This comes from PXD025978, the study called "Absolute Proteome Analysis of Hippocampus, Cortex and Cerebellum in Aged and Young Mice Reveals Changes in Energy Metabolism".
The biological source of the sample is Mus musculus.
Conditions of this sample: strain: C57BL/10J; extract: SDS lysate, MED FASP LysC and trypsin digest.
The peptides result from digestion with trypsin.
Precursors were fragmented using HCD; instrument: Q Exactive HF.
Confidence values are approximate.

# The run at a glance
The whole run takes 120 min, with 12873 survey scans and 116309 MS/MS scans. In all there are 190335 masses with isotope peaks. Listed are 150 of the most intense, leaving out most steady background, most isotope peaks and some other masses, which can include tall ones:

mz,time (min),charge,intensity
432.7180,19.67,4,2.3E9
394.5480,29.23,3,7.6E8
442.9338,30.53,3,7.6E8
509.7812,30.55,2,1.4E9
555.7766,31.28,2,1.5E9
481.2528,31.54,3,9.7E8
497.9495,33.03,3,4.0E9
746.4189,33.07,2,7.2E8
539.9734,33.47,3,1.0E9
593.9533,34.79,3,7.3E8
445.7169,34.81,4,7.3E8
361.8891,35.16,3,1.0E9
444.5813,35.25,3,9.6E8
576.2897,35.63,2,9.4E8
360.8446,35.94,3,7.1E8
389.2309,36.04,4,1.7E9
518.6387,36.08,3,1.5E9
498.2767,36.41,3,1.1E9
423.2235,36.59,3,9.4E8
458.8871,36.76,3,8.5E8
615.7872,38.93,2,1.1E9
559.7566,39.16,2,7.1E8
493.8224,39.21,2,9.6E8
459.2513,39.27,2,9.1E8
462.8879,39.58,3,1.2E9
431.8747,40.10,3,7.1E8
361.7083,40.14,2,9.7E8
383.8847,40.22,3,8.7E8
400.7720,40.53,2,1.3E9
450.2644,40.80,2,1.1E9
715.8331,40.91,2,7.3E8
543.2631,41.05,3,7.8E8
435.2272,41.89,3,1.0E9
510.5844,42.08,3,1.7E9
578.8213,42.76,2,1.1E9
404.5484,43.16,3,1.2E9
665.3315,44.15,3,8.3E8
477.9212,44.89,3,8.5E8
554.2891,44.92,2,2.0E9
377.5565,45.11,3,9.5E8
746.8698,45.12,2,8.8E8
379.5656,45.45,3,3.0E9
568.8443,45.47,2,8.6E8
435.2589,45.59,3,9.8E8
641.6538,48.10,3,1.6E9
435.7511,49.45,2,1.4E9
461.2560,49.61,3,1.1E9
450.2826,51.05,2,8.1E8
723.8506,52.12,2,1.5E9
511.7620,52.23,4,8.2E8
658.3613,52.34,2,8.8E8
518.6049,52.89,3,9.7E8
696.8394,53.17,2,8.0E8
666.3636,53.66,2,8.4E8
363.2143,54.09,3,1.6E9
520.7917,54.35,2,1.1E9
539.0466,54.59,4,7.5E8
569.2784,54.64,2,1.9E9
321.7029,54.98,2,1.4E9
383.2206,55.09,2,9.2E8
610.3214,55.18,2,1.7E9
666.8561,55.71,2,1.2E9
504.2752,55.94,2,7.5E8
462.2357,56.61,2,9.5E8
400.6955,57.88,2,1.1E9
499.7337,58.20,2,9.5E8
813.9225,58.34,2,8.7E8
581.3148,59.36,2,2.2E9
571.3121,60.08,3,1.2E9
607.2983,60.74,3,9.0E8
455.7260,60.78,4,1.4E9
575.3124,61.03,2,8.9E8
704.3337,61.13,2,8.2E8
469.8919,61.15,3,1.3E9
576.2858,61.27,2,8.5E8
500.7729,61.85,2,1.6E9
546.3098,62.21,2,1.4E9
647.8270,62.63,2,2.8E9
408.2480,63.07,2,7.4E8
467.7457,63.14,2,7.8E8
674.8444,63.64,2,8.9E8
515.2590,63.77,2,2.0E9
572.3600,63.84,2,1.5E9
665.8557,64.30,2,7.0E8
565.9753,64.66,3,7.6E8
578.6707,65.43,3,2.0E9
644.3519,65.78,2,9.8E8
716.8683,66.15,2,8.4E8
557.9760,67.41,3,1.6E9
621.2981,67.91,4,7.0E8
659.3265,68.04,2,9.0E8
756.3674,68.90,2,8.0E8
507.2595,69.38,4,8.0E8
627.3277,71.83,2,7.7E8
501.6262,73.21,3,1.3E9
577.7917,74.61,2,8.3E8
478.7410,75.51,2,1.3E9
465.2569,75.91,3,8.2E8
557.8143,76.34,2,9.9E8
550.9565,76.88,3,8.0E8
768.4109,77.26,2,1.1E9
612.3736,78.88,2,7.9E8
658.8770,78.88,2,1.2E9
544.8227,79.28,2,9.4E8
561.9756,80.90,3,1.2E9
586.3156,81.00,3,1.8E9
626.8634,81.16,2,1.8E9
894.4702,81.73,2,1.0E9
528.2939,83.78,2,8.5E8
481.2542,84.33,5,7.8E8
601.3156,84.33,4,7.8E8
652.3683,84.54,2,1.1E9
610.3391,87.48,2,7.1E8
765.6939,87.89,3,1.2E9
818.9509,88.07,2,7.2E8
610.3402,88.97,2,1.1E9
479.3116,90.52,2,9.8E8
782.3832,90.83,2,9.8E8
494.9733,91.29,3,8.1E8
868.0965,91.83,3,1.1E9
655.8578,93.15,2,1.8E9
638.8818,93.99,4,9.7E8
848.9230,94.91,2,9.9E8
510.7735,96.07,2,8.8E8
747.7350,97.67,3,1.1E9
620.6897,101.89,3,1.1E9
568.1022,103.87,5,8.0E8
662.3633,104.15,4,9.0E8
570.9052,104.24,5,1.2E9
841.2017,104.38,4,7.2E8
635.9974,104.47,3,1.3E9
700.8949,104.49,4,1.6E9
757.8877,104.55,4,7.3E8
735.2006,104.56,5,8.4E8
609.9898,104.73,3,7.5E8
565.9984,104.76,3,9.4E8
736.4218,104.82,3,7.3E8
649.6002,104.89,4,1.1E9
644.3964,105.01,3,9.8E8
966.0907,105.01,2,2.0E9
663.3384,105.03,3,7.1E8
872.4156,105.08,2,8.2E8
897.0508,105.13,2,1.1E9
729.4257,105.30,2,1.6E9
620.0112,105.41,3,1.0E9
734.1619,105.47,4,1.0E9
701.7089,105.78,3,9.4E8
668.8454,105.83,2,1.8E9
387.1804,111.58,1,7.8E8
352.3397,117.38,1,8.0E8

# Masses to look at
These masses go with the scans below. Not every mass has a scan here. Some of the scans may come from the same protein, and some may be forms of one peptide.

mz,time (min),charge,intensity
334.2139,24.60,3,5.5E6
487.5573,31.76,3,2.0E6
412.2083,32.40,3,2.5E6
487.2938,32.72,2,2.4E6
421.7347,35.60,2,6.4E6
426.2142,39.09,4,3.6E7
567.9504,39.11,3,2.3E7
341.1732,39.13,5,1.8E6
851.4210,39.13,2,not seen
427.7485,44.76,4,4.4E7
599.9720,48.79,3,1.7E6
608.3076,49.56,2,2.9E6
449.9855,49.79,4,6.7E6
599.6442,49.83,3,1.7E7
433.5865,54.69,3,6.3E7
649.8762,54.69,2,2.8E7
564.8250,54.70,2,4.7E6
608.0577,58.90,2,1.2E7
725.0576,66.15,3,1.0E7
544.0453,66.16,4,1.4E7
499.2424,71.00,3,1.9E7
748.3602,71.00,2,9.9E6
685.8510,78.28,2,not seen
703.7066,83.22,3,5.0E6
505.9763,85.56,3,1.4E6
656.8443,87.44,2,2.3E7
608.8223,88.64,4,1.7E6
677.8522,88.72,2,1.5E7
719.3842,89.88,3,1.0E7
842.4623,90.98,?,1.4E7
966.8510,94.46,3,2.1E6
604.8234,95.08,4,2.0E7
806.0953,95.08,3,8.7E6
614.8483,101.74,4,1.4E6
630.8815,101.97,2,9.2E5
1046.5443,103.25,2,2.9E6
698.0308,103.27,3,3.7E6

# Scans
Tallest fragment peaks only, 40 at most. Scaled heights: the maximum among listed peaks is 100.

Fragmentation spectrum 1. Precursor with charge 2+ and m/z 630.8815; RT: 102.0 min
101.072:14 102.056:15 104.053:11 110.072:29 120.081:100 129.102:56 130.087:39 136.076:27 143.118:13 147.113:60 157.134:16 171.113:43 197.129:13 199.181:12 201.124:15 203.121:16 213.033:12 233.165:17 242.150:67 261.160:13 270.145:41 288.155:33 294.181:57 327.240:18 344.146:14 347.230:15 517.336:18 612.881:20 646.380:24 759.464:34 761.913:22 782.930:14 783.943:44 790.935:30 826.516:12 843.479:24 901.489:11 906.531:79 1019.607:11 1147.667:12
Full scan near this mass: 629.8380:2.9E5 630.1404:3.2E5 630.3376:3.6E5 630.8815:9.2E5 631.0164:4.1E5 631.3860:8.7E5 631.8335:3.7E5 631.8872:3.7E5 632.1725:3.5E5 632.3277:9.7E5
Ions assigned: 147.113 is y(1) +K; 347.230 is y(3) +TV; 517.336 is y(5) +GI; 646.380 is y(6) +E; 759.464 is y(7) +L; 906.531 is y(8) +F; 1019.607 is y(9) +I; 1147.667 is y(11) +GA; 171.113 is b(2) +LG; 242.150 is b(3) +A; 129.102 is y(1)-18; 130.087 is y(1)-17; 143.118 is a(2); 201.124 is internal TV; 233.165 is internal IF-28; 261.160 is internal IF; 102.056 is imm. E; 120.081 is imm. F
Putative peptide: LGAIFLEGITVK [firm, 99%]

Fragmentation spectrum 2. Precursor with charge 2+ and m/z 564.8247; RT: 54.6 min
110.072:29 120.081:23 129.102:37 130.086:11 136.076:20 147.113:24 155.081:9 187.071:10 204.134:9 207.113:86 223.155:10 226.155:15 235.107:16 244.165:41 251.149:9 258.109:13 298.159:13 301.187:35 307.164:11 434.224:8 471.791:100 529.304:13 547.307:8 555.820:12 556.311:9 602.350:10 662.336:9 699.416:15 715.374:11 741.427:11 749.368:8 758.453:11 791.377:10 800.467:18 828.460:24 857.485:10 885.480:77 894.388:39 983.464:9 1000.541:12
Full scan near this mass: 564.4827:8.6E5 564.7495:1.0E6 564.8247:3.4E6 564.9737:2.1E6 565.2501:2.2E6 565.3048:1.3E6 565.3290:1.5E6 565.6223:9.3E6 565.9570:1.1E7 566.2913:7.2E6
Ions assigned: 147.113 is y(1) +K; 244.165 is y(2) +P; 301.187 is y(3) +G; 602.350 is y(6) +TSL; 758.453 is y(7) +R; 471.791 is y(9)^2 +AI; 529.304 is y(10)^2 +D; 187.071 is b(2) +AD; 258.109 is b(3) +A; 715.374 is b(7); 828.460 is b(8) +L; 885.480 is b(9) +G; 129.102 is y(1)-18; 130.086 is y(1)-17; 226.155 is y(2)-18; 741.427 is y(7)-17; 800.467 is a(8); 857.485 is a(9); 555.820 is p-18^2; 556.311 is p-17^2; 155.081 is internal GP
Putative peptide: ADAIRTSLGPK [firm, 99%]

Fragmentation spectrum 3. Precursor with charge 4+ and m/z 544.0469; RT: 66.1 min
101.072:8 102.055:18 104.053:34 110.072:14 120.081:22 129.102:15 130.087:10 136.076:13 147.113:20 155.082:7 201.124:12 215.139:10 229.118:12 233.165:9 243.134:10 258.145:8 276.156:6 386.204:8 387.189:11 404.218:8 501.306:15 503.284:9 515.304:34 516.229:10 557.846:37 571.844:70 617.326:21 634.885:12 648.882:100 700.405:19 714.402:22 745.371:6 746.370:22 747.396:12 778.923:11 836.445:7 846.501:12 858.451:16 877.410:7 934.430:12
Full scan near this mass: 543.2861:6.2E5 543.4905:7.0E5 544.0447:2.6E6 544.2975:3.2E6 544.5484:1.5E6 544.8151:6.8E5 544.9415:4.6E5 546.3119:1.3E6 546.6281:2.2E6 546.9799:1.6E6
Ions assigned: 147.113 is y(1) +K; 276.156 is y(2) +E; 404.218 is y(3) +Q; 503.284 is y(4) +V; 617.326 is y(5) +N; 746.370 is y(6) +E; 877.410 is y(7) +M; 934.430 is y(8) +G; 515.304 is b(9)^2; 571.844 is b(10)^2 +L; 648.882 is b(12)^2 +PG; 714.402 is b(13)^2 +M; 778.923 is b(14)^2 +E; 129.102 is y(1)-18; 130.087 is y(1)-17; 258.145 is y(2)-18; 386.204 is y(3)-18; 387.189 is y(3)-17; 101.072 is a(1); 155.082 is internal PG; 102.055 is imm. E; 104.053 is imm. M; 120.081 is imm. F
Putative peptide: QLFRRVASALPGMENVQEK [firm, 99%]

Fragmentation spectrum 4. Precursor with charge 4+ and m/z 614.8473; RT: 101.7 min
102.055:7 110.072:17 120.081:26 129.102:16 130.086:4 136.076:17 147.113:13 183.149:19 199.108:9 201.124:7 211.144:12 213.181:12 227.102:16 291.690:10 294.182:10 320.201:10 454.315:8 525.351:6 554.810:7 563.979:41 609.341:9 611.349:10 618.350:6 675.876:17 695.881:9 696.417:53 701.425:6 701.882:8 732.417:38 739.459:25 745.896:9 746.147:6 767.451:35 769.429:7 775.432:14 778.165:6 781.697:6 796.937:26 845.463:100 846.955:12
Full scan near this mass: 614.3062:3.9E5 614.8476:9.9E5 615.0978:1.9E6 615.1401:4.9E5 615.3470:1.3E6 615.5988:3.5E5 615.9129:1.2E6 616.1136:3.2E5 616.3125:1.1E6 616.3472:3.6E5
Ions assigned: 554.810 is y(9)^2; 611.349 is y(10)^2 +L; 675.876 is y(11)^2 +E; 732.417 is y(12)^2 +I; 796.937 is y(13)^2 +E; 845.463 is y(14)^2 +P; 563.979 is y(14)^3; 454.315 is b(4); 525.351 is b(5) +A; 291.690 is b(6)^2 +G; 320.201 is b(7)^2 +G; 696.417 is b(8) +G; 767.451 is b(9) +A; 609.341 is b(13)-18^2; 739.459 is a(9); 199.108 is internal PE-28; 227.102 is internal PE; 102.055 is imm. E; 136.076 is imm. Y
Putative peptide: RALIAGGGAPEIELALRLTEYSR [firm, 99%]

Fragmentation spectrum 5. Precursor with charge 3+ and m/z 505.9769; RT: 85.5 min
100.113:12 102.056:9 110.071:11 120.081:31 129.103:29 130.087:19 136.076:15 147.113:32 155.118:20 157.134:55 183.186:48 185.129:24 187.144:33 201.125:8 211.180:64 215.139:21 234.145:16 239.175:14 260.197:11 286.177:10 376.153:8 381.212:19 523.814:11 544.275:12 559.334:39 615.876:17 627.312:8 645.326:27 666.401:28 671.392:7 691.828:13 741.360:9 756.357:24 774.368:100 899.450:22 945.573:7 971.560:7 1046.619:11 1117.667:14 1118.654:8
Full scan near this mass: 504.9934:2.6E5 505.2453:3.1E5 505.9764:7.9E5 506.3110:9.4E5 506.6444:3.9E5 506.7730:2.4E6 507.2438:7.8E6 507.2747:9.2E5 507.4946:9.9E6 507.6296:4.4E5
Ions assigned: 147.113 is y(1) +K; 260.197 is y(2) +L; 187.144 is y(3)^2 +I; 945.573 is y(8); 1046.619 is y(9) +T; 523.814 is y(9)^2; 1117.667 is y(10) +A; 559.334 is y(10)^2; 615.876 is y(11)^2 +L; 666.401 is y(12)^2 +T; 185.129 is b(2) +AL; 286.177 is b(3) +T; 129.103 is y(1)-18; 130.087 is y(1)-17; 157.134 is a(2); 102.056 is imm. E
Putative peptide: ALTLATETVRSILK [firm, 99%]

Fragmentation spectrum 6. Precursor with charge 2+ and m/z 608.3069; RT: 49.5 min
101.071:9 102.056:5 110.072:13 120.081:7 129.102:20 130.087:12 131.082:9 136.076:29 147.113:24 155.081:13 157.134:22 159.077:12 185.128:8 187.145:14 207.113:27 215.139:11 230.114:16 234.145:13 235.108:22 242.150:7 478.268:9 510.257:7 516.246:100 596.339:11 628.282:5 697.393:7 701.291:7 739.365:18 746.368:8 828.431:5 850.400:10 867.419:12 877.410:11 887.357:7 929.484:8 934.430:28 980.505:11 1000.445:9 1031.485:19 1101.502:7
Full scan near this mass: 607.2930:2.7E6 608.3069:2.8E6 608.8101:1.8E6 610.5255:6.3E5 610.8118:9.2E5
Relative to scan 3, the neutral mass is about 957.56 Da lighter. Recurring here: scan 3's y(1), y(6), y(7) and y(8).
Ions assigned: 147.113 is y(1) +K; 746.368 is y(6); 877.410 is y(7) +M; 934.430 is y(8) +G; 1031.485 is y(9) +P; 516.246 is y(9)^2; 185.128 is b(2) +AL; 129.102 is y(1)-18; 130.087 is y(1)-17; 157.134 is a(2); 101.071 is imm. Q; 102.056 is imm. E
Putative peptide: ALPGMENVQEK [firm, 99%]

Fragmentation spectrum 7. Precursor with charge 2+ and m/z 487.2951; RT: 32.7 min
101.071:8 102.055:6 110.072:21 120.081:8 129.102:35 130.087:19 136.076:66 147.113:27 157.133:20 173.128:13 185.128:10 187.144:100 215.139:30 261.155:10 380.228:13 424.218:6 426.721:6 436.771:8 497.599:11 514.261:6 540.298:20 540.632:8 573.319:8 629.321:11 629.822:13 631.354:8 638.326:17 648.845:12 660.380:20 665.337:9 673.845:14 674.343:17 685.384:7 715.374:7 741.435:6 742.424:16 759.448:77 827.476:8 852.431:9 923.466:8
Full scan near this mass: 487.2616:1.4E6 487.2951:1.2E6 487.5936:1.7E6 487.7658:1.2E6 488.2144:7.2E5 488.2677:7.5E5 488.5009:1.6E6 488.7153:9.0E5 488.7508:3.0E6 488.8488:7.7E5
Ions assigned: 147.113 is y(1) +K; 261.155 is y(2) +N; 660.380 is y(6); 759.448 is y(7) +V; 380.228 is y(7)^2; 436.771 is y(8)^2 +I; 215.139 is b(2) +TI; 827.476 is b(8); 129.102 is y(1)-18; 130.087 is y(1)-17; 741.435 is y(7)-18; 742.424 is y(7)-17; 187.144 is a(2)
Putative peptide: TIVVRGSNK [firm, 99%]

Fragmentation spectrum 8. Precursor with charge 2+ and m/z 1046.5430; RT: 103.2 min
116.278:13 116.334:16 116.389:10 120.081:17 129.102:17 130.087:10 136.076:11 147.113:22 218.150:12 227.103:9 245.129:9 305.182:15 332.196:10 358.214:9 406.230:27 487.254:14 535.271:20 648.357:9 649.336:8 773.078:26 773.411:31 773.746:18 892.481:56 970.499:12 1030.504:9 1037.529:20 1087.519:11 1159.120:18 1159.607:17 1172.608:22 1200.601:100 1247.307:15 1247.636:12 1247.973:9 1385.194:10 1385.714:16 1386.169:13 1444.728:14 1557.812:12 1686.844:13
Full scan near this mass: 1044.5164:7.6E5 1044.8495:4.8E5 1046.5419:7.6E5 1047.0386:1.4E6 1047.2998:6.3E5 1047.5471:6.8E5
Ions assigned: 147.113 is y(1) +K; 218.150 is y(2) +A; 305.182 is y(3) +S; 406.230 is y(4) +T; 535.271 is y(5) +E; 648.357 is y(6) +I; 892.481 is y(8) +PF; 1030.504 is b(9); 1087.519 is b(10) +G; 1200.601 is b(11) +I; 649.336 is b(12)^2 +P; 1444.728 is b(13) +F; 1557.812 is b(14) +I; 1686.844 is b(15) +E; 129.102 is y(1)-18; 130.087 is y(1)-17; 1172.608 is a(11); 1037.529 is p-18^2; 245.129 is internal PF; 358.214 is internal IPF; 487.254 is internal PFIE; 120.081 is imm. F; 136.076 is imm. Y
Putative peptide: [Gln->pyro-Glu]-QAQELARSYGIPFIETSAK [firm, 99%]

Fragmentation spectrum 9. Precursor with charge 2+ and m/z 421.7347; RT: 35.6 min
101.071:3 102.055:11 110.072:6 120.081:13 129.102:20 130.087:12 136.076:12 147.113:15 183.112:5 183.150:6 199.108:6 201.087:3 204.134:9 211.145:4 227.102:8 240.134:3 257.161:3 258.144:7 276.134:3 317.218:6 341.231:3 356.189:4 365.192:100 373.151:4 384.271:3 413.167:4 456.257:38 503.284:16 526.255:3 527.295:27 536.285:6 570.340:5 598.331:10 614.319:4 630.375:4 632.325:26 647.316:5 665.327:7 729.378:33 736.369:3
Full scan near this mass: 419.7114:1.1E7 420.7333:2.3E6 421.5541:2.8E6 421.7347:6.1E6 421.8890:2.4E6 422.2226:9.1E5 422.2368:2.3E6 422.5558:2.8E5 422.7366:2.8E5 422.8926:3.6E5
Ions assigned: 147.113 is y(1) +K; 204.134 is y(2) +G; 317.218 is y(3) +L; 503.284 is y(5) +GE; 632.325 is y(6) +E; 729.378 is y(7) +P; 365.192 is y(7)^2; 211.145 is b(2) +LP; 526.255 is b(5) +EGE; 129.102 is y(1)-18; 130.087 is y(1)-17; 614.319 is y(6)-18; 356.189 is y(7)-18^2; 183.150 is a(2); 199.108 is internal PE-28; 227.102 is internal PE; 413.167 is internal PEGE; 102.055 is imm. E
Putative peptide: LPEGELGK [firm, 99%]
Likely interfering peptide: RLADAAENFQK, charge 3, m/z 421.55; its peaks: 341.231 is b(3); 456.257 is b(4); 527.295 is b(5); 536.285 is y(4); 598.331 is b(6); 665.327 is y(5)

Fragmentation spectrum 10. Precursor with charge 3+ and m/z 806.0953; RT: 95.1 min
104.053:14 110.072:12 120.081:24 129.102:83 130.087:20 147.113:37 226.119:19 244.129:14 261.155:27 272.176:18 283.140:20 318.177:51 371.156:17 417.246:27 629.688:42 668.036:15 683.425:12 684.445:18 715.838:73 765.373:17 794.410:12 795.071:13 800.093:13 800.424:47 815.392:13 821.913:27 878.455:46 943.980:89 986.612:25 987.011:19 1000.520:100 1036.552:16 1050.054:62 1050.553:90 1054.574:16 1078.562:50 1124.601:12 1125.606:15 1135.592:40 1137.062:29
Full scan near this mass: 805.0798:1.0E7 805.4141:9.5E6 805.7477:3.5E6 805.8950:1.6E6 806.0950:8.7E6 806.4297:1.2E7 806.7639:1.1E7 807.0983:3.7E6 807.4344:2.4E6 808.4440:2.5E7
Ions assigned: 147.113 is y(1) +K; 261.155 is y(2) +N; 318.177 is y(3) +G; 417.246 is y(4) +V; 986.612 is y(9); 668.036 is y(18)^3; 715.838 is b(12)^2; 765.373 is b(13)^2 +V; 821.913 is b(14)^2 +I; 878.455 is b(15)^2 +I; 943.980 is b(16)^2 +M; 1000.520 is b(17)^2 +L; 1050.054 is b(18)^2 +V; 1078.562 is b(19)^2 +G; 1135.592 is b(20)^2 +N; 129.102 is y(1)-18; 130.087 is y(1)-17; 244.129 is y(2)-17; 1050.553 is y(19)-17^2; 272.176 is a(2); 800.093 is p-18^3; 800.424 is p-17^3; 104.053 is imm. M
Putative peptide: WIDDVRTERGSDVIIMLVGNK [good, 90%]

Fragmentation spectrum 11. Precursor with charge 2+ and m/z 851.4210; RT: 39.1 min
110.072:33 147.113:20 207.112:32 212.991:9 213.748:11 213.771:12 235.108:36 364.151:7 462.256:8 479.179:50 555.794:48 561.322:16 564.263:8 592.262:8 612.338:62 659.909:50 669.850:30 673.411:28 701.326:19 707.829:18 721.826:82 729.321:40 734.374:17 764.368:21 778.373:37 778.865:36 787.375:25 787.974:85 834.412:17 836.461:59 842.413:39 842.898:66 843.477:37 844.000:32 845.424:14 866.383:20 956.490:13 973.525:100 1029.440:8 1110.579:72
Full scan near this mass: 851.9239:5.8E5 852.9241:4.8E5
Ions assigned: 147.113 is y(1) +K; 836.461 is y(6); 973.525 is y(7) +H; 1110.579 is y(8) +H; 555.794 is y(8)^2; 612.338 is y(9)^2 +I; 669.850 is y(10)^2 +D; 734.374 is y(11)^2 +E; 235.108 is b(2) +SF; 364.151 is b(3) +E; 479.179 is b(4) +D; 592.262 is b(5) +I; 729.321 is b(6) +H; 866.383 is b(7) +H; 1029.440 is b(8) +Y; 721.826 is b(11)^2 +REQ; 778.373 is b(12)^2 +I; 956.490 is y(7)-17; 207.112 is a(2); 564.263 is a(5); 701.326 is a(6); 842.413 is p-18^2; 842.898 is p-17^2; 110.072 is imm. H
Putative peptide: SFEDIHHYREQIK [firm, 99%]

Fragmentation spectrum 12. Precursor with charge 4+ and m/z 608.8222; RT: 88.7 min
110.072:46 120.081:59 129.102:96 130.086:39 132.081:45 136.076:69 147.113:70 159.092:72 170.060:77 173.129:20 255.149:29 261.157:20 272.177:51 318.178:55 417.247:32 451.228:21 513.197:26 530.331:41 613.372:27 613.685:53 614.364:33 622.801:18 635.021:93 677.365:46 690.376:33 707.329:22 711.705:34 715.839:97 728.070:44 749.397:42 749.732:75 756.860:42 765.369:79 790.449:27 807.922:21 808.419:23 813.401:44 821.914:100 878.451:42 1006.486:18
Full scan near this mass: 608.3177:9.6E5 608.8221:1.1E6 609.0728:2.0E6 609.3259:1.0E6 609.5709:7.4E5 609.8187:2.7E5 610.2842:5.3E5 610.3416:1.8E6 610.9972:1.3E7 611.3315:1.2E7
Relative to scan 10, this peptide measures about 16.00 Da heavier. The peaks in common include that scan's b(12)^2, b(13)^2, b(14)^2, b(15)^2, y(1), y(2), y(3) and y(4).
Ions assigned: 147.113 is y(1) +K; 261.157 is y(2) +N; 318.178 is y(3) +G; 417.247 is y(4) +V; 530.331 is y(5) +L; 677.365 is y(6) +M[Oxidation]; 790.449 is y(7) +I; 635.021 is y(17)^3; 711.705 is y(19)^3 +DD; 749.397 is y(20)^3 +I; 715.839 is b(12)^2; 765.369 is b(13)^2 +V; 821.914 is b(14)^2 +I; 878.451 is b(15)^2 +I; 129.102 is y(1)-18; 130.086 is y(1)-17; 613.372 is y(6)-64; 707.329 is b(12)-17^2; 756.860 is b(13)-17^2; 813.401 is b(14)-17^2; 272.177 is a(2); 159.092 is imm. W; 749.732 is y(20)^3 13C
Putative peptide: WIDDVRTERGSDVIIM[Oxidation]LVGNK [firm, 99%]

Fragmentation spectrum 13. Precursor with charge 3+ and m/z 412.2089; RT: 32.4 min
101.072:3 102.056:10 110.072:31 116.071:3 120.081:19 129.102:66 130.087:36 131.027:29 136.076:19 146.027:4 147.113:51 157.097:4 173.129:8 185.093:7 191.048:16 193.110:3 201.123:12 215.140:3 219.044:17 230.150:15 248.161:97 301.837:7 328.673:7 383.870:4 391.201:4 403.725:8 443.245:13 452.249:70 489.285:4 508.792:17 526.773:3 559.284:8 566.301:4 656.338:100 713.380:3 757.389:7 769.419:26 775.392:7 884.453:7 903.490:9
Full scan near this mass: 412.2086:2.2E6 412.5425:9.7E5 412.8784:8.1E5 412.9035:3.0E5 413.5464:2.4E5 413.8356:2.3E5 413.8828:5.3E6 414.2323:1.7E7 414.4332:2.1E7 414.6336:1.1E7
Ions assigned: 147.113 is y(1) +K; 248.161 is y(2) +T; 403.725 is y(7)^2; 903.490 is y(8) +P; 452.249 is y(8)^2; 301.837 is y(8)^3; 508.792 is y(9)^2 +L; 566.301 is y(10)^2 +D; 219.044 is b(2) +CD; 129.102 is y(1)-18; 130.087 is y(1)-17; 230.150 is y(2)-18; 116.071 is y(2)-17^2; 443.245 is y(8)-18^2; 191.048 is a(2); 157.097 is internal PS-28; 173.129 is internal TV-28; 185.093 is internal PS; 201.123 is internal TV; 656.338 is internal PSRTVD
Putative peptide: CDLPSRTVDTK [firm, 99%]

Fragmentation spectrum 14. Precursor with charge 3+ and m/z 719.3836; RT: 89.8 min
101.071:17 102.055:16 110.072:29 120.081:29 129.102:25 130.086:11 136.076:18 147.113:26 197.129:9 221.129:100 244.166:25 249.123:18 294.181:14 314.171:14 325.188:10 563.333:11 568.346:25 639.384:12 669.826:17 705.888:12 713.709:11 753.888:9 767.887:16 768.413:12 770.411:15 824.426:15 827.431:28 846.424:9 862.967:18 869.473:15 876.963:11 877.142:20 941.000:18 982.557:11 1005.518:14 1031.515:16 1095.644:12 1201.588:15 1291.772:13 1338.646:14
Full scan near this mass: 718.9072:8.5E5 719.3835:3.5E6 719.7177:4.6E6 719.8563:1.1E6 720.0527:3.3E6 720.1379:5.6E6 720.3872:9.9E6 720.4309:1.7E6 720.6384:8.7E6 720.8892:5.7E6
Compared with scan 3, the neutral mass is about 17.03 Da lighter. The peaks in common include that scan's y(1). Shifted by that mass, divided by the ion's charge: scan 3's b(10)^2 to 563.333, b(13)^2 to 705.888, b(14)^2 to 770.411.
Ions assigned: 147.113 is y(1) +K; 563.333 is b(10)^2; 705.888 is b(13)^2 +PGM; 770.411 is b(14)^2 +E; 827.431 is b(15)^2 +N; 876.963 is b(16)^2 +V; 941.000 is b(17)^2 +Q; 1005.518 is b(18)^2 +E; 129.102 is y(1)-18; 130.086 is y(1)-17; 197.129 is a(2); 713.709 is p-17^3; 101.071 is imm. Q; 102.055 is imm. E; 120.081 is imm. F
Putative peptide: [Gln->pyro-Glu]-QLFRRVASALPGMENVQEK [good, 90%]

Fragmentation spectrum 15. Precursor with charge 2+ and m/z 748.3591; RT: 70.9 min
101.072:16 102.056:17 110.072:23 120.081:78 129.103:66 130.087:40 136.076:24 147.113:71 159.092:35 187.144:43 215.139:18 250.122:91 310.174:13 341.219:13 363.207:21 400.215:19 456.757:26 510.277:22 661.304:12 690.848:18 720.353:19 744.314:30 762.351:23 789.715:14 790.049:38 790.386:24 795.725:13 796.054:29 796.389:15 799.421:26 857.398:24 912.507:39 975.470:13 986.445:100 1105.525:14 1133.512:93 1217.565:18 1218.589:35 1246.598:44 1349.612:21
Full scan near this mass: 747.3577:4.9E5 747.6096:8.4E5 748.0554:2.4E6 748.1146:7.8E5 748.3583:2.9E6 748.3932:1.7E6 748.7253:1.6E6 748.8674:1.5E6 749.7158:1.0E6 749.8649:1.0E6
Ions assigned: 147.113 is y(1) +K; 250.122 is y(2) +C; 363.207 is y(3) +I; 510.277 is y(4) +F; 690.848 is y(11)^2; 744.314 is b(6); 857.398 is b(7) +I; 986.445 is b(8) +E; 1133.512 is b(9) +F; 1246.598 is b(10) +I; 1349.612 is b(11) +C; 129.103 is y(1)-18; 130.087 is y(1)-17; 102.056 is imm. E; 120.081 is imm. F
Putative peptide: DVEREDIEFICK [firm, 99%]

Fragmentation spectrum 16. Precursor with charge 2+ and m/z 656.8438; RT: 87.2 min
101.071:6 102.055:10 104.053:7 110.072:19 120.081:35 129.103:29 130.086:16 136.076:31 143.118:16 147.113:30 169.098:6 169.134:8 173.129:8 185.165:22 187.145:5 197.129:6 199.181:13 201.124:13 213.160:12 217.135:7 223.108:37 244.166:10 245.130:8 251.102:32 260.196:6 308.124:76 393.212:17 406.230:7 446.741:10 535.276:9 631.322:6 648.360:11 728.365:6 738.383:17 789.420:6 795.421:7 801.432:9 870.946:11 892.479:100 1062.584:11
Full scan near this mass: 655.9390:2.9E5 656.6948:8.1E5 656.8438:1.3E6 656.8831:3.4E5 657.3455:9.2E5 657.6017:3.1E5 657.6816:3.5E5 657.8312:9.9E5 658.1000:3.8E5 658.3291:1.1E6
Against scan 8, the neutral mass is about 779.40 Da lighter. Shared peaks include scan 8's y(1), y(4), y(5), y(6) and y(8). Moved by the same mass: that scan's b(9) to 251.102 (b(2) here), b(10) to 308.124 (b(3) here).
Ions assigned: 147.113 is y(1) +K; 406.230 is y(4) +TSA; 535.276 is y(5) +E; 648.360 is y(6) +I; 795.421 is y(7) +F; 892.479 is y(8) +P; 446.741 is y(8)^2; 1062.584 is y(10) +GI; 251.102 is b(2) +SY; 308.124 is b(3) +G; 129.103 is y(1)-18; 130.086 is y(1)-17; 201.124 is y(2)-17; 223.108 is a(2); 217.135 is internal PF-28; 245.130 is internal PF; 102.055 is imm. E; 120.081 is imm. F; 136.076 is imm. Y
Putative peptide: SYGIPFIETSAK [firm, 99%]

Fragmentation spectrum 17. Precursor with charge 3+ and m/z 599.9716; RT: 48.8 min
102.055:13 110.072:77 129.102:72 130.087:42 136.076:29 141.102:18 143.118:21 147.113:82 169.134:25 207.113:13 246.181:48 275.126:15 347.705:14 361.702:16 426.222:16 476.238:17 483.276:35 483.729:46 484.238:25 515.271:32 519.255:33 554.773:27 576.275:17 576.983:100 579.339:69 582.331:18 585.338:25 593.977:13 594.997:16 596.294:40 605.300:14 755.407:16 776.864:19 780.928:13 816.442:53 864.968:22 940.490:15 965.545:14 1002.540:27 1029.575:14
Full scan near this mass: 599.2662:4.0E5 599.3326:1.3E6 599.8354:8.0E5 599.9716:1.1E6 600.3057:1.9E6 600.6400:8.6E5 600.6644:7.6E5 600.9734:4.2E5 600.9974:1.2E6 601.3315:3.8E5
Ions assigned: 147.113 is y(1) +K; 246.181 is y(2) +V; 476.238 is y(4) +N[Deamidated]D; 585.338 is b(5); 361.702 is b(6)^2 +H; 426.222 is b(7)^2 +E; 519.255 is b(9)^2 +DA; 554.773 is b(10)^2 +A; 605.300 is b(11)^2 +T; 776.864 is b(14)^2 +LN[Deamidated]D; 129.102 is y(1)-18; 130.087 is y(1)-17; 596.294 is b(11)-18^2; 102.055 is imm. E; 110.072 is imm. H
Putative peptide: RDLLSHEDAATLN[Deamidated]DVK [good, 95%]

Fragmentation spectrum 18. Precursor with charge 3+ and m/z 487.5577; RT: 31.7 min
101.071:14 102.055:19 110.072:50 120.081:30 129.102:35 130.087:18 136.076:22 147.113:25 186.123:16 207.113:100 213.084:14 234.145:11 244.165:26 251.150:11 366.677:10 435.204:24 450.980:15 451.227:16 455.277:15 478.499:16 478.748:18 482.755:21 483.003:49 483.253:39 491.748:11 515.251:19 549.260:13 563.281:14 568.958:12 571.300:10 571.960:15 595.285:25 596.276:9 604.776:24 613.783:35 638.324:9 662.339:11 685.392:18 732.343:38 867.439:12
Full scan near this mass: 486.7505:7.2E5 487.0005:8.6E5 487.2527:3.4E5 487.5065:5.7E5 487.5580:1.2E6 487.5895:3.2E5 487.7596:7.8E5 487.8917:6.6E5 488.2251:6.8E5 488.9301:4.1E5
Relative to scan 11, this peptide measures about 241.18 Da lighter. Shifted by that mass, divided by the ion's charge: scan 11's y(6) to 595.285 (y(4) here), y(7) to 732.343 (y(5) here), y(8)^2 to 435.204 (y(6)^2 here), y(9)^2 to 491.748 (y(7)^2 here), y(10)^2 to 549.260 (y(8)^2 here).
Ions assigned: 595.285 is y(4); 732.343 is y(5) +H; 366.677 is y(5)^2; 435.204 is y(6)^2 +H; 491.748 is y(7)^2 +I; 549.260 is y(8)^2 +D; 613.783 is y(9)^2 +E; 604.776 is y(9)-18^2; 207.113 is a(2); 251.150 is internal IH; 101.071 is imm. Q; 102.055 is imm. E; 110.072 is imm. H; 120.081 is imm. F; 136.076 is imm. Y
Putative peptide: SFEDIHHYREQ [firm, 99%]

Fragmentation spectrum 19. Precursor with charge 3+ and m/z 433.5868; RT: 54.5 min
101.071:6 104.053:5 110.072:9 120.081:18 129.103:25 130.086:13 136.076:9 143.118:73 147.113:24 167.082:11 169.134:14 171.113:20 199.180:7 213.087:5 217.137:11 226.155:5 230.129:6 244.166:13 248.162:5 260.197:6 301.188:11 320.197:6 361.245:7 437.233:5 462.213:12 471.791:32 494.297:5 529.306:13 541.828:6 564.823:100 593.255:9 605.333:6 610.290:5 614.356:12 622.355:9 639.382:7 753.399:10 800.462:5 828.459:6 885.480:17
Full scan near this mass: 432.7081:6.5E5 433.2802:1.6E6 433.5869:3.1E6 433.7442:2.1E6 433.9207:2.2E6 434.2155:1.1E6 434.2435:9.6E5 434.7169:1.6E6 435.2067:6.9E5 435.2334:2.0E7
Compared with scan 2, the neutral mass is about 170.10 Da heavier. The two peak together, so the shorter may have broken off the longer in the ion source. Recurring here: scan 2's y(1), y(2), y(3), y(9)^2 and y(10)^2. Shifted by that mass: scan 2's b(7) to 885.480 (b(9) here).
Ions assigned: 147.113 is y(1) +K; 244.166 is y(2) +P; 301.188 is y(3) +G; 471.791 is y(9)^2; 529.306 is y(10)^2 +D; 564.823 is y(11)^2 +A; 614.356 is y(12)^2 +V; 171.113 is b(2) +AV; 885.480 is b(9); 129.103 is y(1)-18; 130.086 is y(1)-17; 226.155 is y(2)-18; 143.118 is a(2)
Putative peptide: AVADAIRTSLGPK [firm, 99%]

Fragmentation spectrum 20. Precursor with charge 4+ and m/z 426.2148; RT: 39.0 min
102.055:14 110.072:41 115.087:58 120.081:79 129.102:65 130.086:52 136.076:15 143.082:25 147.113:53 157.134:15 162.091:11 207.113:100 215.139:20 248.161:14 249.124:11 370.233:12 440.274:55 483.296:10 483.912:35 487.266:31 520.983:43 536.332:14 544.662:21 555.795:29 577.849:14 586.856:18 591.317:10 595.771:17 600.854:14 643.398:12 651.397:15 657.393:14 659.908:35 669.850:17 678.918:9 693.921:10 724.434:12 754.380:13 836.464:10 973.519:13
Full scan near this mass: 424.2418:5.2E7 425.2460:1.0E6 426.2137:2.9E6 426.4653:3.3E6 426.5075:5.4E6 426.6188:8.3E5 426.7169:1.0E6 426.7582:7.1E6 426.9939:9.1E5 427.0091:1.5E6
The same neutral mass as scan 11, in a different charge state and at about the same time. The peaks in common include scan 11's y(1), y(6), y(7), y(8)^2 and y(10)^2.
Ions assigned: 147.113 is y(1) +K; 836.464 is y(6); 973.519 is y(7) +H; 487.266 is y(7)^2; 555.795 is y(8)^2 +H; 669.850 is y(10)^2 +DI; 129.102 is y(1)-18; 130.086 is y(1)-17; 207.113 is a(2); 102.055 is imm. E; 110.072 is imm. H; 120.081 is imm. F; 136.076 is imm. Y
Putative peptide: SFEDIHHYREQIK [good, 90%]

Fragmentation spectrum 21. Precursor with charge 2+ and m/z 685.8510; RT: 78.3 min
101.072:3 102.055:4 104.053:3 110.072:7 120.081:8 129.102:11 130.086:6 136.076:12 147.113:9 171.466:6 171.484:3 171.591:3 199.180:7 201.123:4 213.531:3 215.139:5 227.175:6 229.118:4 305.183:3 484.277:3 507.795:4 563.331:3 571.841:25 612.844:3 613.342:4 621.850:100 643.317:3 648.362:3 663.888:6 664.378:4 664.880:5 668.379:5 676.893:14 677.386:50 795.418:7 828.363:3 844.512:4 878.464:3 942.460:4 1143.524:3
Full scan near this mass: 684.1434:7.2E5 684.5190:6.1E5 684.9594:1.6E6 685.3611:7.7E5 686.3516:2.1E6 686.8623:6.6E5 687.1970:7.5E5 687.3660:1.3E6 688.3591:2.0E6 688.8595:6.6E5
Ions assigned: 147.113 is y(1) +K; 305.183 is y(3) +SA; 648.362 is y(6) +IET; 795.418 is y(7) +F; 942.460 is y(8) +M[Oxidation]; 129.102 is y(1)-18; 130.086 is y(1)-17; 201.123 is y(2)-17; 878.464 is y(8)-64; 102.055 is a(1); 215.139 is a(2); 104.053 is imm. M; 120.081 is imm. F
Putative peptide: ELSVM[Oxidation]FIETSAK [good, 90%]

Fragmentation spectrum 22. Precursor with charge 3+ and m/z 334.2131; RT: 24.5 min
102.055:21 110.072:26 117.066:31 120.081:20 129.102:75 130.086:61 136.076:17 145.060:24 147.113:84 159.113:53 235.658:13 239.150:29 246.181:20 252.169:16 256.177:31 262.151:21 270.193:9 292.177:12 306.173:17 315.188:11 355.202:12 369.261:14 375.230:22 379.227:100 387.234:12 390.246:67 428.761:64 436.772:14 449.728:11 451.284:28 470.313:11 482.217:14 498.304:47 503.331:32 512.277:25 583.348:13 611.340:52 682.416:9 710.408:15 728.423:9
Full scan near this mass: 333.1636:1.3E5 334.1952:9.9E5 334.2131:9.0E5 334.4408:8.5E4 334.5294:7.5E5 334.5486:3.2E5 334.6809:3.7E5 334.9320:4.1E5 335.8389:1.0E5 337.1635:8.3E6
Ions assigned: 147.113 is y(1) +K; 390.246 is y(3) +SR; 503.331 is y(4) +I; 252.169 is y(4)^2; 451.284 is y(7)^2 +RIE; 256.177 is b(2) +VR; 369.261 is b(3) +I; 498.304 is b(4) +E; 129.102 is y(1)-18; 130.086 is y(1)-17; 239.150 is b(2)-17; 120.081 is b(2)-17^2; 470.313 is a(4); 102.055 is imm. E
Putative peptide: VRIEISRK [firm, 99%]

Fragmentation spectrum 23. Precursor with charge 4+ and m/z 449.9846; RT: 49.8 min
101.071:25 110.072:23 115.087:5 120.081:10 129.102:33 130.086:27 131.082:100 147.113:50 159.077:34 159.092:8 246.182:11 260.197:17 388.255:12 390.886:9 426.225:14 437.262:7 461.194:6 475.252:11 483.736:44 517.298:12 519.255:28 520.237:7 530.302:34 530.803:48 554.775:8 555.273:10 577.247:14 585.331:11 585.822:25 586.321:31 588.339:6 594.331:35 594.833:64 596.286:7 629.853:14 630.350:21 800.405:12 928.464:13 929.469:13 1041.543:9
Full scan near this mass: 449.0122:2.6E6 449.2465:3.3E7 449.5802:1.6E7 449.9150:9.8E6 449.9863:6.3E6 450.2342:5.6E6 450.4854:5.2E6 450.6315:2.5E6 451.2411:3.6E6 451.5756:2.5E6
Compared with scan 17, this peptide measures about 0.98 Da lighter. Recurring here: scan 17's b(5), b(7)^2, b(9)^2, b(10)^2, y(1) and y(2). Moved by the same mass: scan 17's y(4) to 475.252.
Ions assigned: 147.113 is y(1) +K; 246.182 is y(2) +V; 475.252 is y(4) +ND; 588.339 is y(5) +L; 585.331 is b(5); 426.225 is b(7)^2 +HE; 483.736 is b(8)^2 +D; 519.255 is b(9)^2 +A; 554.775 is b(10)^2 +A; 129.102 is y(1)-18; 130.086 is y(1)-17; 596.286 is b(11)-18^2; 110.072 is imm. H; 555.273 is b(10)^2 13C
Putative peptide: RDLLSHEDAATLNDVK [firm, 99%]

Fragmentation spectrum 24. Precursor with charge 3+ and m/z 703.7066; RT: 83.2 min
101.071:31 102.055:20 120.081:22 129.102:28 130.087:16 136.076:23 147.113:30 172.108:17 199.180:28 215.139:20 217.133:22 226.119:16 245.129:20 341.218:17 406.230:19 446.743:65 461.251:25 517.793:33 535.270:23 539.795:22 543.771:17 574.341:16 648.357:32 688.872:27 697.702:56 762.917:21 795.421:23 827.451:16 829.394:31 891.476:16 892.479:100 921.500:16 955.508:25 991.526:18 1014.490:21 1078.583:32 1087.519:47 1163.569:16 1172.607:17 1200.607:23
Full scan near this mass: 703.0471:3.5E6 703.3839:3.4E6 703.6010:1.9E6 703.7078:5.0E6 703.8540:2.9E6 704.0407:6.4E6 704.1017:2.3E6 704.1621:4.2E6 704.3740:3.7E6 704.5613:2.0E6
Against scan 8, this peptide measures about 17.03 Da heavier. The peaks in common include scan 8's y(1), y(4), y(5), y(6) and y(8).
Ions assigned: 147.113 is y(1) +K; 406.230 is y(4) +TSA; 535.270 is y(5) +E; 648.357 is y(6) +I; 795.421 is y(7) +F; 892.479 is y(8) +P; 446.743 is y(8)^2; 891.476 is y(16)^2; 955.508 is y(17)^2 +Q; 129.102 is y(1)-18; 130.087 is y(1)-17; 1087.519 is b(10)-17; 543.771 is b(10)-18^2; 1200.607 is b(11)-17; 101.071 is a(1); 172.108 is a(2); 697.702 is p-18^3; 217.133 is internal PF-28; 245.129 is internal PF; 102.055 is imm. E; 120.081 is imm. F; 136.076 is imm. Y
Putative peptide: QAQELARSYGIPFIETSAK [good, 90%]

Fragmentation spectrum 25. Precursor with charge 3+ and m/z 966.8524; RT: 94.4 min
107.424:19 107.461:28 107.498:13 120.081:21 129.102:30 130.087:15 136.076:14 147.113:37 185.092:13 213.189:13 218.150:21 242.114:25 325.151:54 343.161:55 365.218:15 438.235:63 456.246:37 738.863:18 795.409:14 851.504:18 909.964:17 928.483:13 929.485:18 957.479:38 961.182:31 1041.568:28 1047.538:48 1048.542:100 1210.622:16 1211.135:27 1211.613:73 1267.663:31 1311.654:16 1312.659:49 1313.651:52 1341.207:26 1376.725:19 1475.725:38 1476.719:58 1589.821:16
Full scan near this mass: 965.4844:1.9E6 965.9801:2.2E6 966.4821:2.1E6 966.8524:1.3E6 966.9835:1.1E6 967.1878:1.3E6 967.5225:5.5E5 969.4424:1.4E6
Ions assigned: 147.113 is y(1) +K; 218.150 is y(2) +A; 365.218 is y(3) +F; 929.485 is y(15)^2; 928.483 is b(9); 1041.568 is b(10) +I; 1267.663 is b(12) +PE; 1211.135 is b(21)^2; 1341.207 is b(23)^2 +LF; 1376.725 is b(24)^2 +A; 129.102 is y(1)-18; 130.087 is y(1)-17; 961.182 is p-17^3; 120.081 is imm. F
Putative peptide: ASSRLENLGIPEEELLRQQQELFAK [good, 90%]

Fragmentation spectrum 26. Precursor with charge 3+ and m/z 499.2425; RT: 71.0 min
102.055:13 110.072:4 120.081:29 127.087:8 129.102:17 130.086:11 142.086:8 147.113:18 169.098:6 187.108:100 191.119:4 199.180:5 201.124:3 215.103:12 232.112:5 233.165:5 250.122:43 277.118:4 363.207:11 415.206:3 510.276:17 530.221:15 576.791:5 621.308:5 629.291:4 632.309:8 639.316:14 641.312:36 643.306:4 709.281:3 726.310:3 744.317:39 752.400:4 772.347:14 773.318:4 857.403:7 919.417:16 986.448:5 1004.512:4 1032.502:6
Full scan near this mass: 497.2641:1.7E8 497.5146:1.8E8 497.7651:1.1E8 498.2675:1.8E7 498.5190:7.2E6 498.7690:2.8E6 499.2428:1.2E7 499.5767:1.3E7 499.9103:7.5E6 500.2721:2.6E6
The same neutral mass as scan 15, at another charge and at about the same time. Recurring here: that scan's b(6), b(7), b(8), y(1), y(2), y(3) and y(4).
Ions assigned: 147.113 is y(1) +K; 250.122 is y(2) +C; 363.207 is y(3) +I; 510.276 is y(4) +F; 639.316 is y(5) +E; 752.400 is y(6) +I; 576.791 is y(9)^2 +RED; 641.312 is y(10)^2 +E; 215.103 is b(2) +DV; 629.291 is b(5) +ERE; 744.317 is b(6) +D; 857.403 is b(7) +I; 986.448 is b(8) +E; 129.102 is y(1)-18; 130.086 is y(1)-17; 232.112 is y(2)-18; 621.308 is y(5)-18; 632.309 is y(10)-18^2; 726.310 is b(6)-18; 187.108 is a(2); 277.118 is internal EF; 530.221 is internal ERED; 102.055 is imm. E; 120.081 is imm. F
Putative peptide: DVEREDIEFICK [firm, 99%]

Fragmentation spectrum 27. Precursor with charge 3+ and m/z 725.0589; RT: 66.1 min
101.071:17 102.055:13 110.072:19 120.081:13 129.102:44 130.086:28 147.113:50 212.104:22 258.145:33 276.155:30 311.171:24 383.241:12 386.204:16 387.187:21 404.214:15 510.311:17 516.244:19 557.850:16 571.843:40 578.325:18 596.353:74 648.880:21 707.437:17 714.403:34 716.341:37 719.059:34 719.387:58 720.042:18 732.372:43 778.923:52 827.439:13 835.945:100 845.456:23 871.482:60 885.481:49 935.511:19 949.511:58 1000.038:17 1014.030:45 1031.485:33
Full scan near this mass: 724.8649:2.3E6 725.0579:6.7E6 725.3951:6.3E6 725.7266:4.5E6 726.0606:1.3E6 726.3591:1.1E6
Same neutral mass as scan 3, at another charge and at about the same time. Shared peaks include that scan's b(10)^2, b(12)^2, b(13)^2, b(14)^2, y(1), y(2) and y(3).
Ions assigned: 147.113 is y(1) +K; 276.155 is y(2) +E; 404.214 is y(3) +Q; 1031.485 is y(9); 516.244 is y(9)^2; 571.843 is b(10)^2; 648.880 is b(12)^2 +PG; 714.403 is b(13)^2 +M; 778.923 is b(14)^2 +E; 835.945 is b(15)^2 +N; 885.481 is b(16)^2 +V; 949.511 is b(17)^2 +Q; 1014.030 is b(18)^2 +E; 129.102 is y(1)-18; 130.086 is y(1)-17; 258.145 is y(2)-18; 386.204 is y(3)-18; 387.187 is y(3)-17; 101.071 is a(1); 719.059 is p-18^3; 719.387 is p-17^3; 102.055 is imm. E; 120.081 is imm. F
Putative peptide: QLFRRVASALPGMENVQEK [good, 90%]

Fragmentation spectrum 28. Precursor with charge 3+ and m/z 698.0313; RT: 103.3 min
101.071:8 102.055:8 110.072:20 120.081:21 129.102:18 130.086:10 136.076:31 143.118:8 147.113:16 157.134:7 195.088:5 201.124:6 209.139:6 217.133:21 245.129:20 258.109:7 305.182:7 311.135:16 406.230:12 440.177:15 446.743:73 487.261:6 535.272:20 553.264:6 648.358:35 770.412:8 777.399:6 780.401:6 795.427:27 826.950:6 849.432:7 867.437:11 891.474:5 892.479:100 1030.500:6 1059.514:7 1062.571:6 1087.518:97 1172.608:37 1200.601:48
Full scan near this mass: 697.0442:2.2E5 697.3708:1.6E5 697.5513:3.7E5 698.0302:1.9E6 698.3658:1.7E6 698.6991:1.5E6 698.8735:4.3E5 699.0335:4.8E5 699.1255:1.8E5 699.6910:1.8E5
Same neutral mass as scan 8, at another charge and at about the same time. Recurring here: scan 8's b(10), b(11), y(1), y(3), y(4), y(5), y(6) and y(8).
Ions assigned: 147.113 is y(1) +K; 305.182 is y(3) +SA; 406.230 is y(4) +T; 535.272 is y(5) +E; 648.358 is y(6) +I; 795.427 is y(7) +F; 892.479 is y(8) +P; 446.743 is y(8)^2; 770.412 is y(14)^2; 826.950 is y(15)^2 +L; 891.474 is y(16)^2 +E; 311.135 is b(3) +[Gln->pyro-Glu]-QAQ; 440.177 is b(4) +E; 553.264 is b(5) +L; 780.401 is b(7) +AR; 867.437 is b(8) +S; 1030.500 is b(9) +Y; 1087.518 is b(10) +G; 1200.601 is b(11) +I; 129.102 is y(1)-18; 130.086 is y(1)-17; 201.124 is y(2)-17; 1172.608 is a(11); 217.133 is internal PF-28; 245.129 is internal PF; 258.109 is internal QE; 101.071 is imm. Q; 102.055 is imm. E; 120.081 is imm. F; 136.076 is imm. Y
Putative peptide: [Gln->pyro-Glu]-QAQELARSYGIPFIETSAK [firm, 99%]

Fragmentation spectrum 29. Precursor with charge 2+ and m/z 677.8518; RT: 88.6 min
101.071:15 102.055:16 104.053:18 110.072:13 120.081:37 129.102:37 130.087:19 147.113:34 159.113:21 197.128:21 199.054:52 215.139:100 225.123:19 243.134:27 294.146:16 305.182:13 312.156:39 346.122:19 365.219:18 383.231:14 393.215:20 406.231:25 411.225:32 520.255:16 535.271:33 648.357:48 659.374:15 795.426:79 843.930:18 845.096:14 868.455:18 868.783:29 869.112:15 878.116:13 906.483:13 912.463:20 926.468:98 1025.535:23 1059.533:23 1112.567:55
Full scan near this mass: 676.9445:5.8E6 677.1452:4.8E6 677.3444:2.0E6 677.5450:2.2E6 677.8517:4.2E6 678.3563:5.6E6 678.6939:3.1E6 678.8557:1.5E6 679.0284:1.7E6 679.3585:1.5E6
Compared with scan 21, the neutral mass is about 16.00 Da lighter. Shared peaks include that scan's y(1), y(3), y(6) and y(7). Moved by the same mass: scan 21's y(8) to 926.468.
Ions assigned: 147.113 is y(1) +K; 305.182 is y(3) +SA; 406.231 is y(4) +T; 535.271 is y(5) +E; 648.357 is y(6) +I; 795.426 is y(7) +F; 926.468 is y(8) +M; 1025.535 is y(9) +V; 1112.567 is y(10) +S; 243.134 is b(2) +EL; 129.102 is y(1)-18; 130.087 is y(1)-17; 225.123 is b(2)-18; 312.156 is b(3)-18; 411.225 is b(4)-18; 102.055 is a(1); 215.139 is a(2); 104.053 is imm. M; 120.081 is imm. F
Putative peptide: ELSVMFIETSAK [firm, 99%]

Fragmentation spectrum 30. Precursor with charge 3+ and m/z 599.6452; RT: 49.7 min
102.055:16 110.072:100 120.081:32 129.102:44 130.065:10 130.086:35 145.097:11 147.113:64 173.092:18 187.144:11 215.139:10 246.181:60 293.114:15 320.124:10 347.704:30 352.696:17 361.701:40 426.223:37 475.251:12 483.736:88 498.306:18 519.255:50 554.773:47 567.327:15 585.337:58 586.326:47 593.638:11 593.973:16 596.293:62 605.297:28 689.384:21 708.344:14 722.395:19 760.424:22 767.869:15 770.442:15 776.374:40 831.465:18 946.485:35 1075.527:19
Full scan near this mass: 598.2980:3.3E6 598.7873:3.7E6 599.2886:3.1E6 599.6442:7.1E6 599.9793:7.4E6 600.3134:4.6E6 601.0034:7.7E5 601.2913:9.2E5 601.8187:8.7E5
The same neutral mass as scan 23, in a different charge state and at about the same time. The peaks in common include that scan's b(5), b(7)^2, b(8)^2, b(9)^2, b(10)^2, y(1), y(2) and y(4).
Ions assigned: 147.113 is y(1) +K; 246.181 is y(2) +V; 475.251 is y(4) +ND; 689.384 is y(6) +TL; 760.424 is y(7) +A; 831.465 is y(8) +A; 946.485 is y(9) +D; 1075.527 is y(10) +E; 498.306 is b(4); 585.337 is b(5) +S; 722.395 is b(6) +H; 361.701 is b(6)^2; 426.223 is b(7)^2 +E; 483.736 is b(8)^2 +D; 519.255 is b(9)^2 +A; 554.773 is b(10)^2 +A; 605.297 is b(11)^2 +T; 776.374 is b(14)^2 +LND; 129.102 is y(1)-18; 130.086 is y(1)-17; 567.327 is b(5)-18; 352.696 is b(6)-18^2; 596.293 is b(11)-18^2; 767.869 is b(14)-17^2; 593.638 is p-18^3; 593.973 is p-17^3; 145.097 is internal AT-28; 173.092 is internal AT; 187.144 is internal TL-28; 215.139 is internal TL; 102.055 is imm. E; 110.072 is imm. H
Putative peptide: RDLLSHEDAATLNDVK [firm, 99%]

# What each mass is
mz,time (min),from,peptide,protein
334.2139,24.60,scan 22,VRIEISRK,Mcu
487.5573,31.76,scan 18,SFEDIHHYREQ,Kras
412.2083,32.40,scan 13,CDLPSRTVDTK,Kras
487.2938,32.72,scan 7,TIVVRGSNK,Cct4
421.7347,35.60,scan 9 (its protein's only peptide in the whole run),LPEGELGK,Eif5a2 (rests on one peptide)
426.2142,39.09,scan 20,SFEDIHHYREQIK,Kras
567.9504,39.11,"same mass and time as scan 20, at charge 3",SFEDIHHYREQIK,Kras
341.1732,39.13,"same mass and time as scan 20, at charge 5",SFEDIHHYREQIK,Kras
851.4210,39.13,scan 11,SFEDIHHYREQIK,Kras
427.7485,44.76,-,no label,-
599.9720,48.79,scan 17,RDLLSHEDAATLN[Deamidated]DVK,Mcu
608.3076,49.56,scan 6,ALPGMENVQEK,Rab6b
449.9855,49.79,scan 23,RDLLSHEDAATLNDVK,Mcu
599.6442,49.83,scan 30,RDLLSHEDAATLNDVK,Mcu
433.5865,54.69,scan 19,AVADAIRTSLGPK,Cct4
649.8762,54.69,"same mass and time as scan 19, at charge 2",AVADAIRTSLGPK,Cct4
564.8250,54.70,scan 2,ADAIRTSLGPK,Cct4
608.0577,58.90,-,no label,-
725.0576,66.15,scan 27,QLFRRVASALPGMENVQEK,Rab6b
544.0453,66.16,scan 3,QLFRRVASALPGMENVQEK,Rab6b
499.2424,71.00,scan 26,DVEREDIEFICK,Cct4
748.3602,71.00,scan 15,DVEREDIEFICK,Cct4
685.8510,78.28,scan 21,ELSVM[Oxidation]FIETSAK,Rab6b
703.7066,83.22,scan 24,QAQELARSYGIPFIETSAK,Kras
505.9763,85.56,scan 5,ALTLATETVRSILK,Cct4
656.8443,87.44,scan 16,SYGIPFIETSAK,Kras (or a close relative)
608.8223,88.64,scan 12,WIDDVRTERGSDVIIM[Oxidation]LVGNK,Rab6b (or a close relative)
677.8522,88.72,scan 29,ELSVMFIETSAK,Rab6b
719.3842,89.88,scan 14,[Gln->pyro-Glu]-QLFRRVASALPGMENVQEK,Rab6b
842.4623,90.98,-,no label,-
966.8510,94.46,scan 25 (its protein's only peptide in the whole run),ASSRLENLGIPEEELLRQQQELFAK,Dr1 (rests on one peptide)
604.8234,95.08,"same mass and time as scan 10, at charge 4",WIDDVRTERGSDVIIMLVGNK,Rab6b (or a close relative)
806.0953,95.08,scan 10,WIDDVRTERGSDVIIMLVGNK,Rab6b (or a close relative)
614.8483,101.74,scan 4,RALIAGGGAPEIELALRLTEYSR,Cct4
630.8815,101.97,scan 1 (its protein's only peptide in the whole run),LGAIFLEGITVK,Rngtt (rests on one peptide)
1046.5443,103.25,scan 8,[Gln->pyro-Glu]-QAQELARSYGIPFIETSAK,Kras
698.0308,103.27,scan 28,[Gln->pyro-Glu]-QAQELARSYGIPFIETSAK,Kras

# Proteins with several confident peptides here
- Scans 2, 4, 5, 7, 15, 19 and 26: 6 peptides of T-complex protein 1 subunit delta (Cct4, P80315). These scans cover residues 43-55, 327-338, 387-395, 419-441 and 518-531 of its 539 residues.
- Scans 3, 6, 10, 12, 14, 21, 27 and 29: 4 peptides of Ras-related protein Rab-6B (Rab6b, P61294). These scans cover residues 107-127, 147-158 and 165-183 of its 208 residues. 1 of the peptides could also come from a close relative.
- Scans 8, 11, 13, 16, 18, 20, 24 and 28: 5 peptides of GTPase KRas (Kras, P32883). These scans cover residues 89-101 and 118-147 of its 189 residues. 1 of the peptides could also come from a close relative.
- Scans 17, 22, 23 and 30: 2 peptides of Calcium uniporter protein, mitochondrial (Mcu, Q3UMR5). These scans cover residues 164-179 and 219-226 of its 350 residues.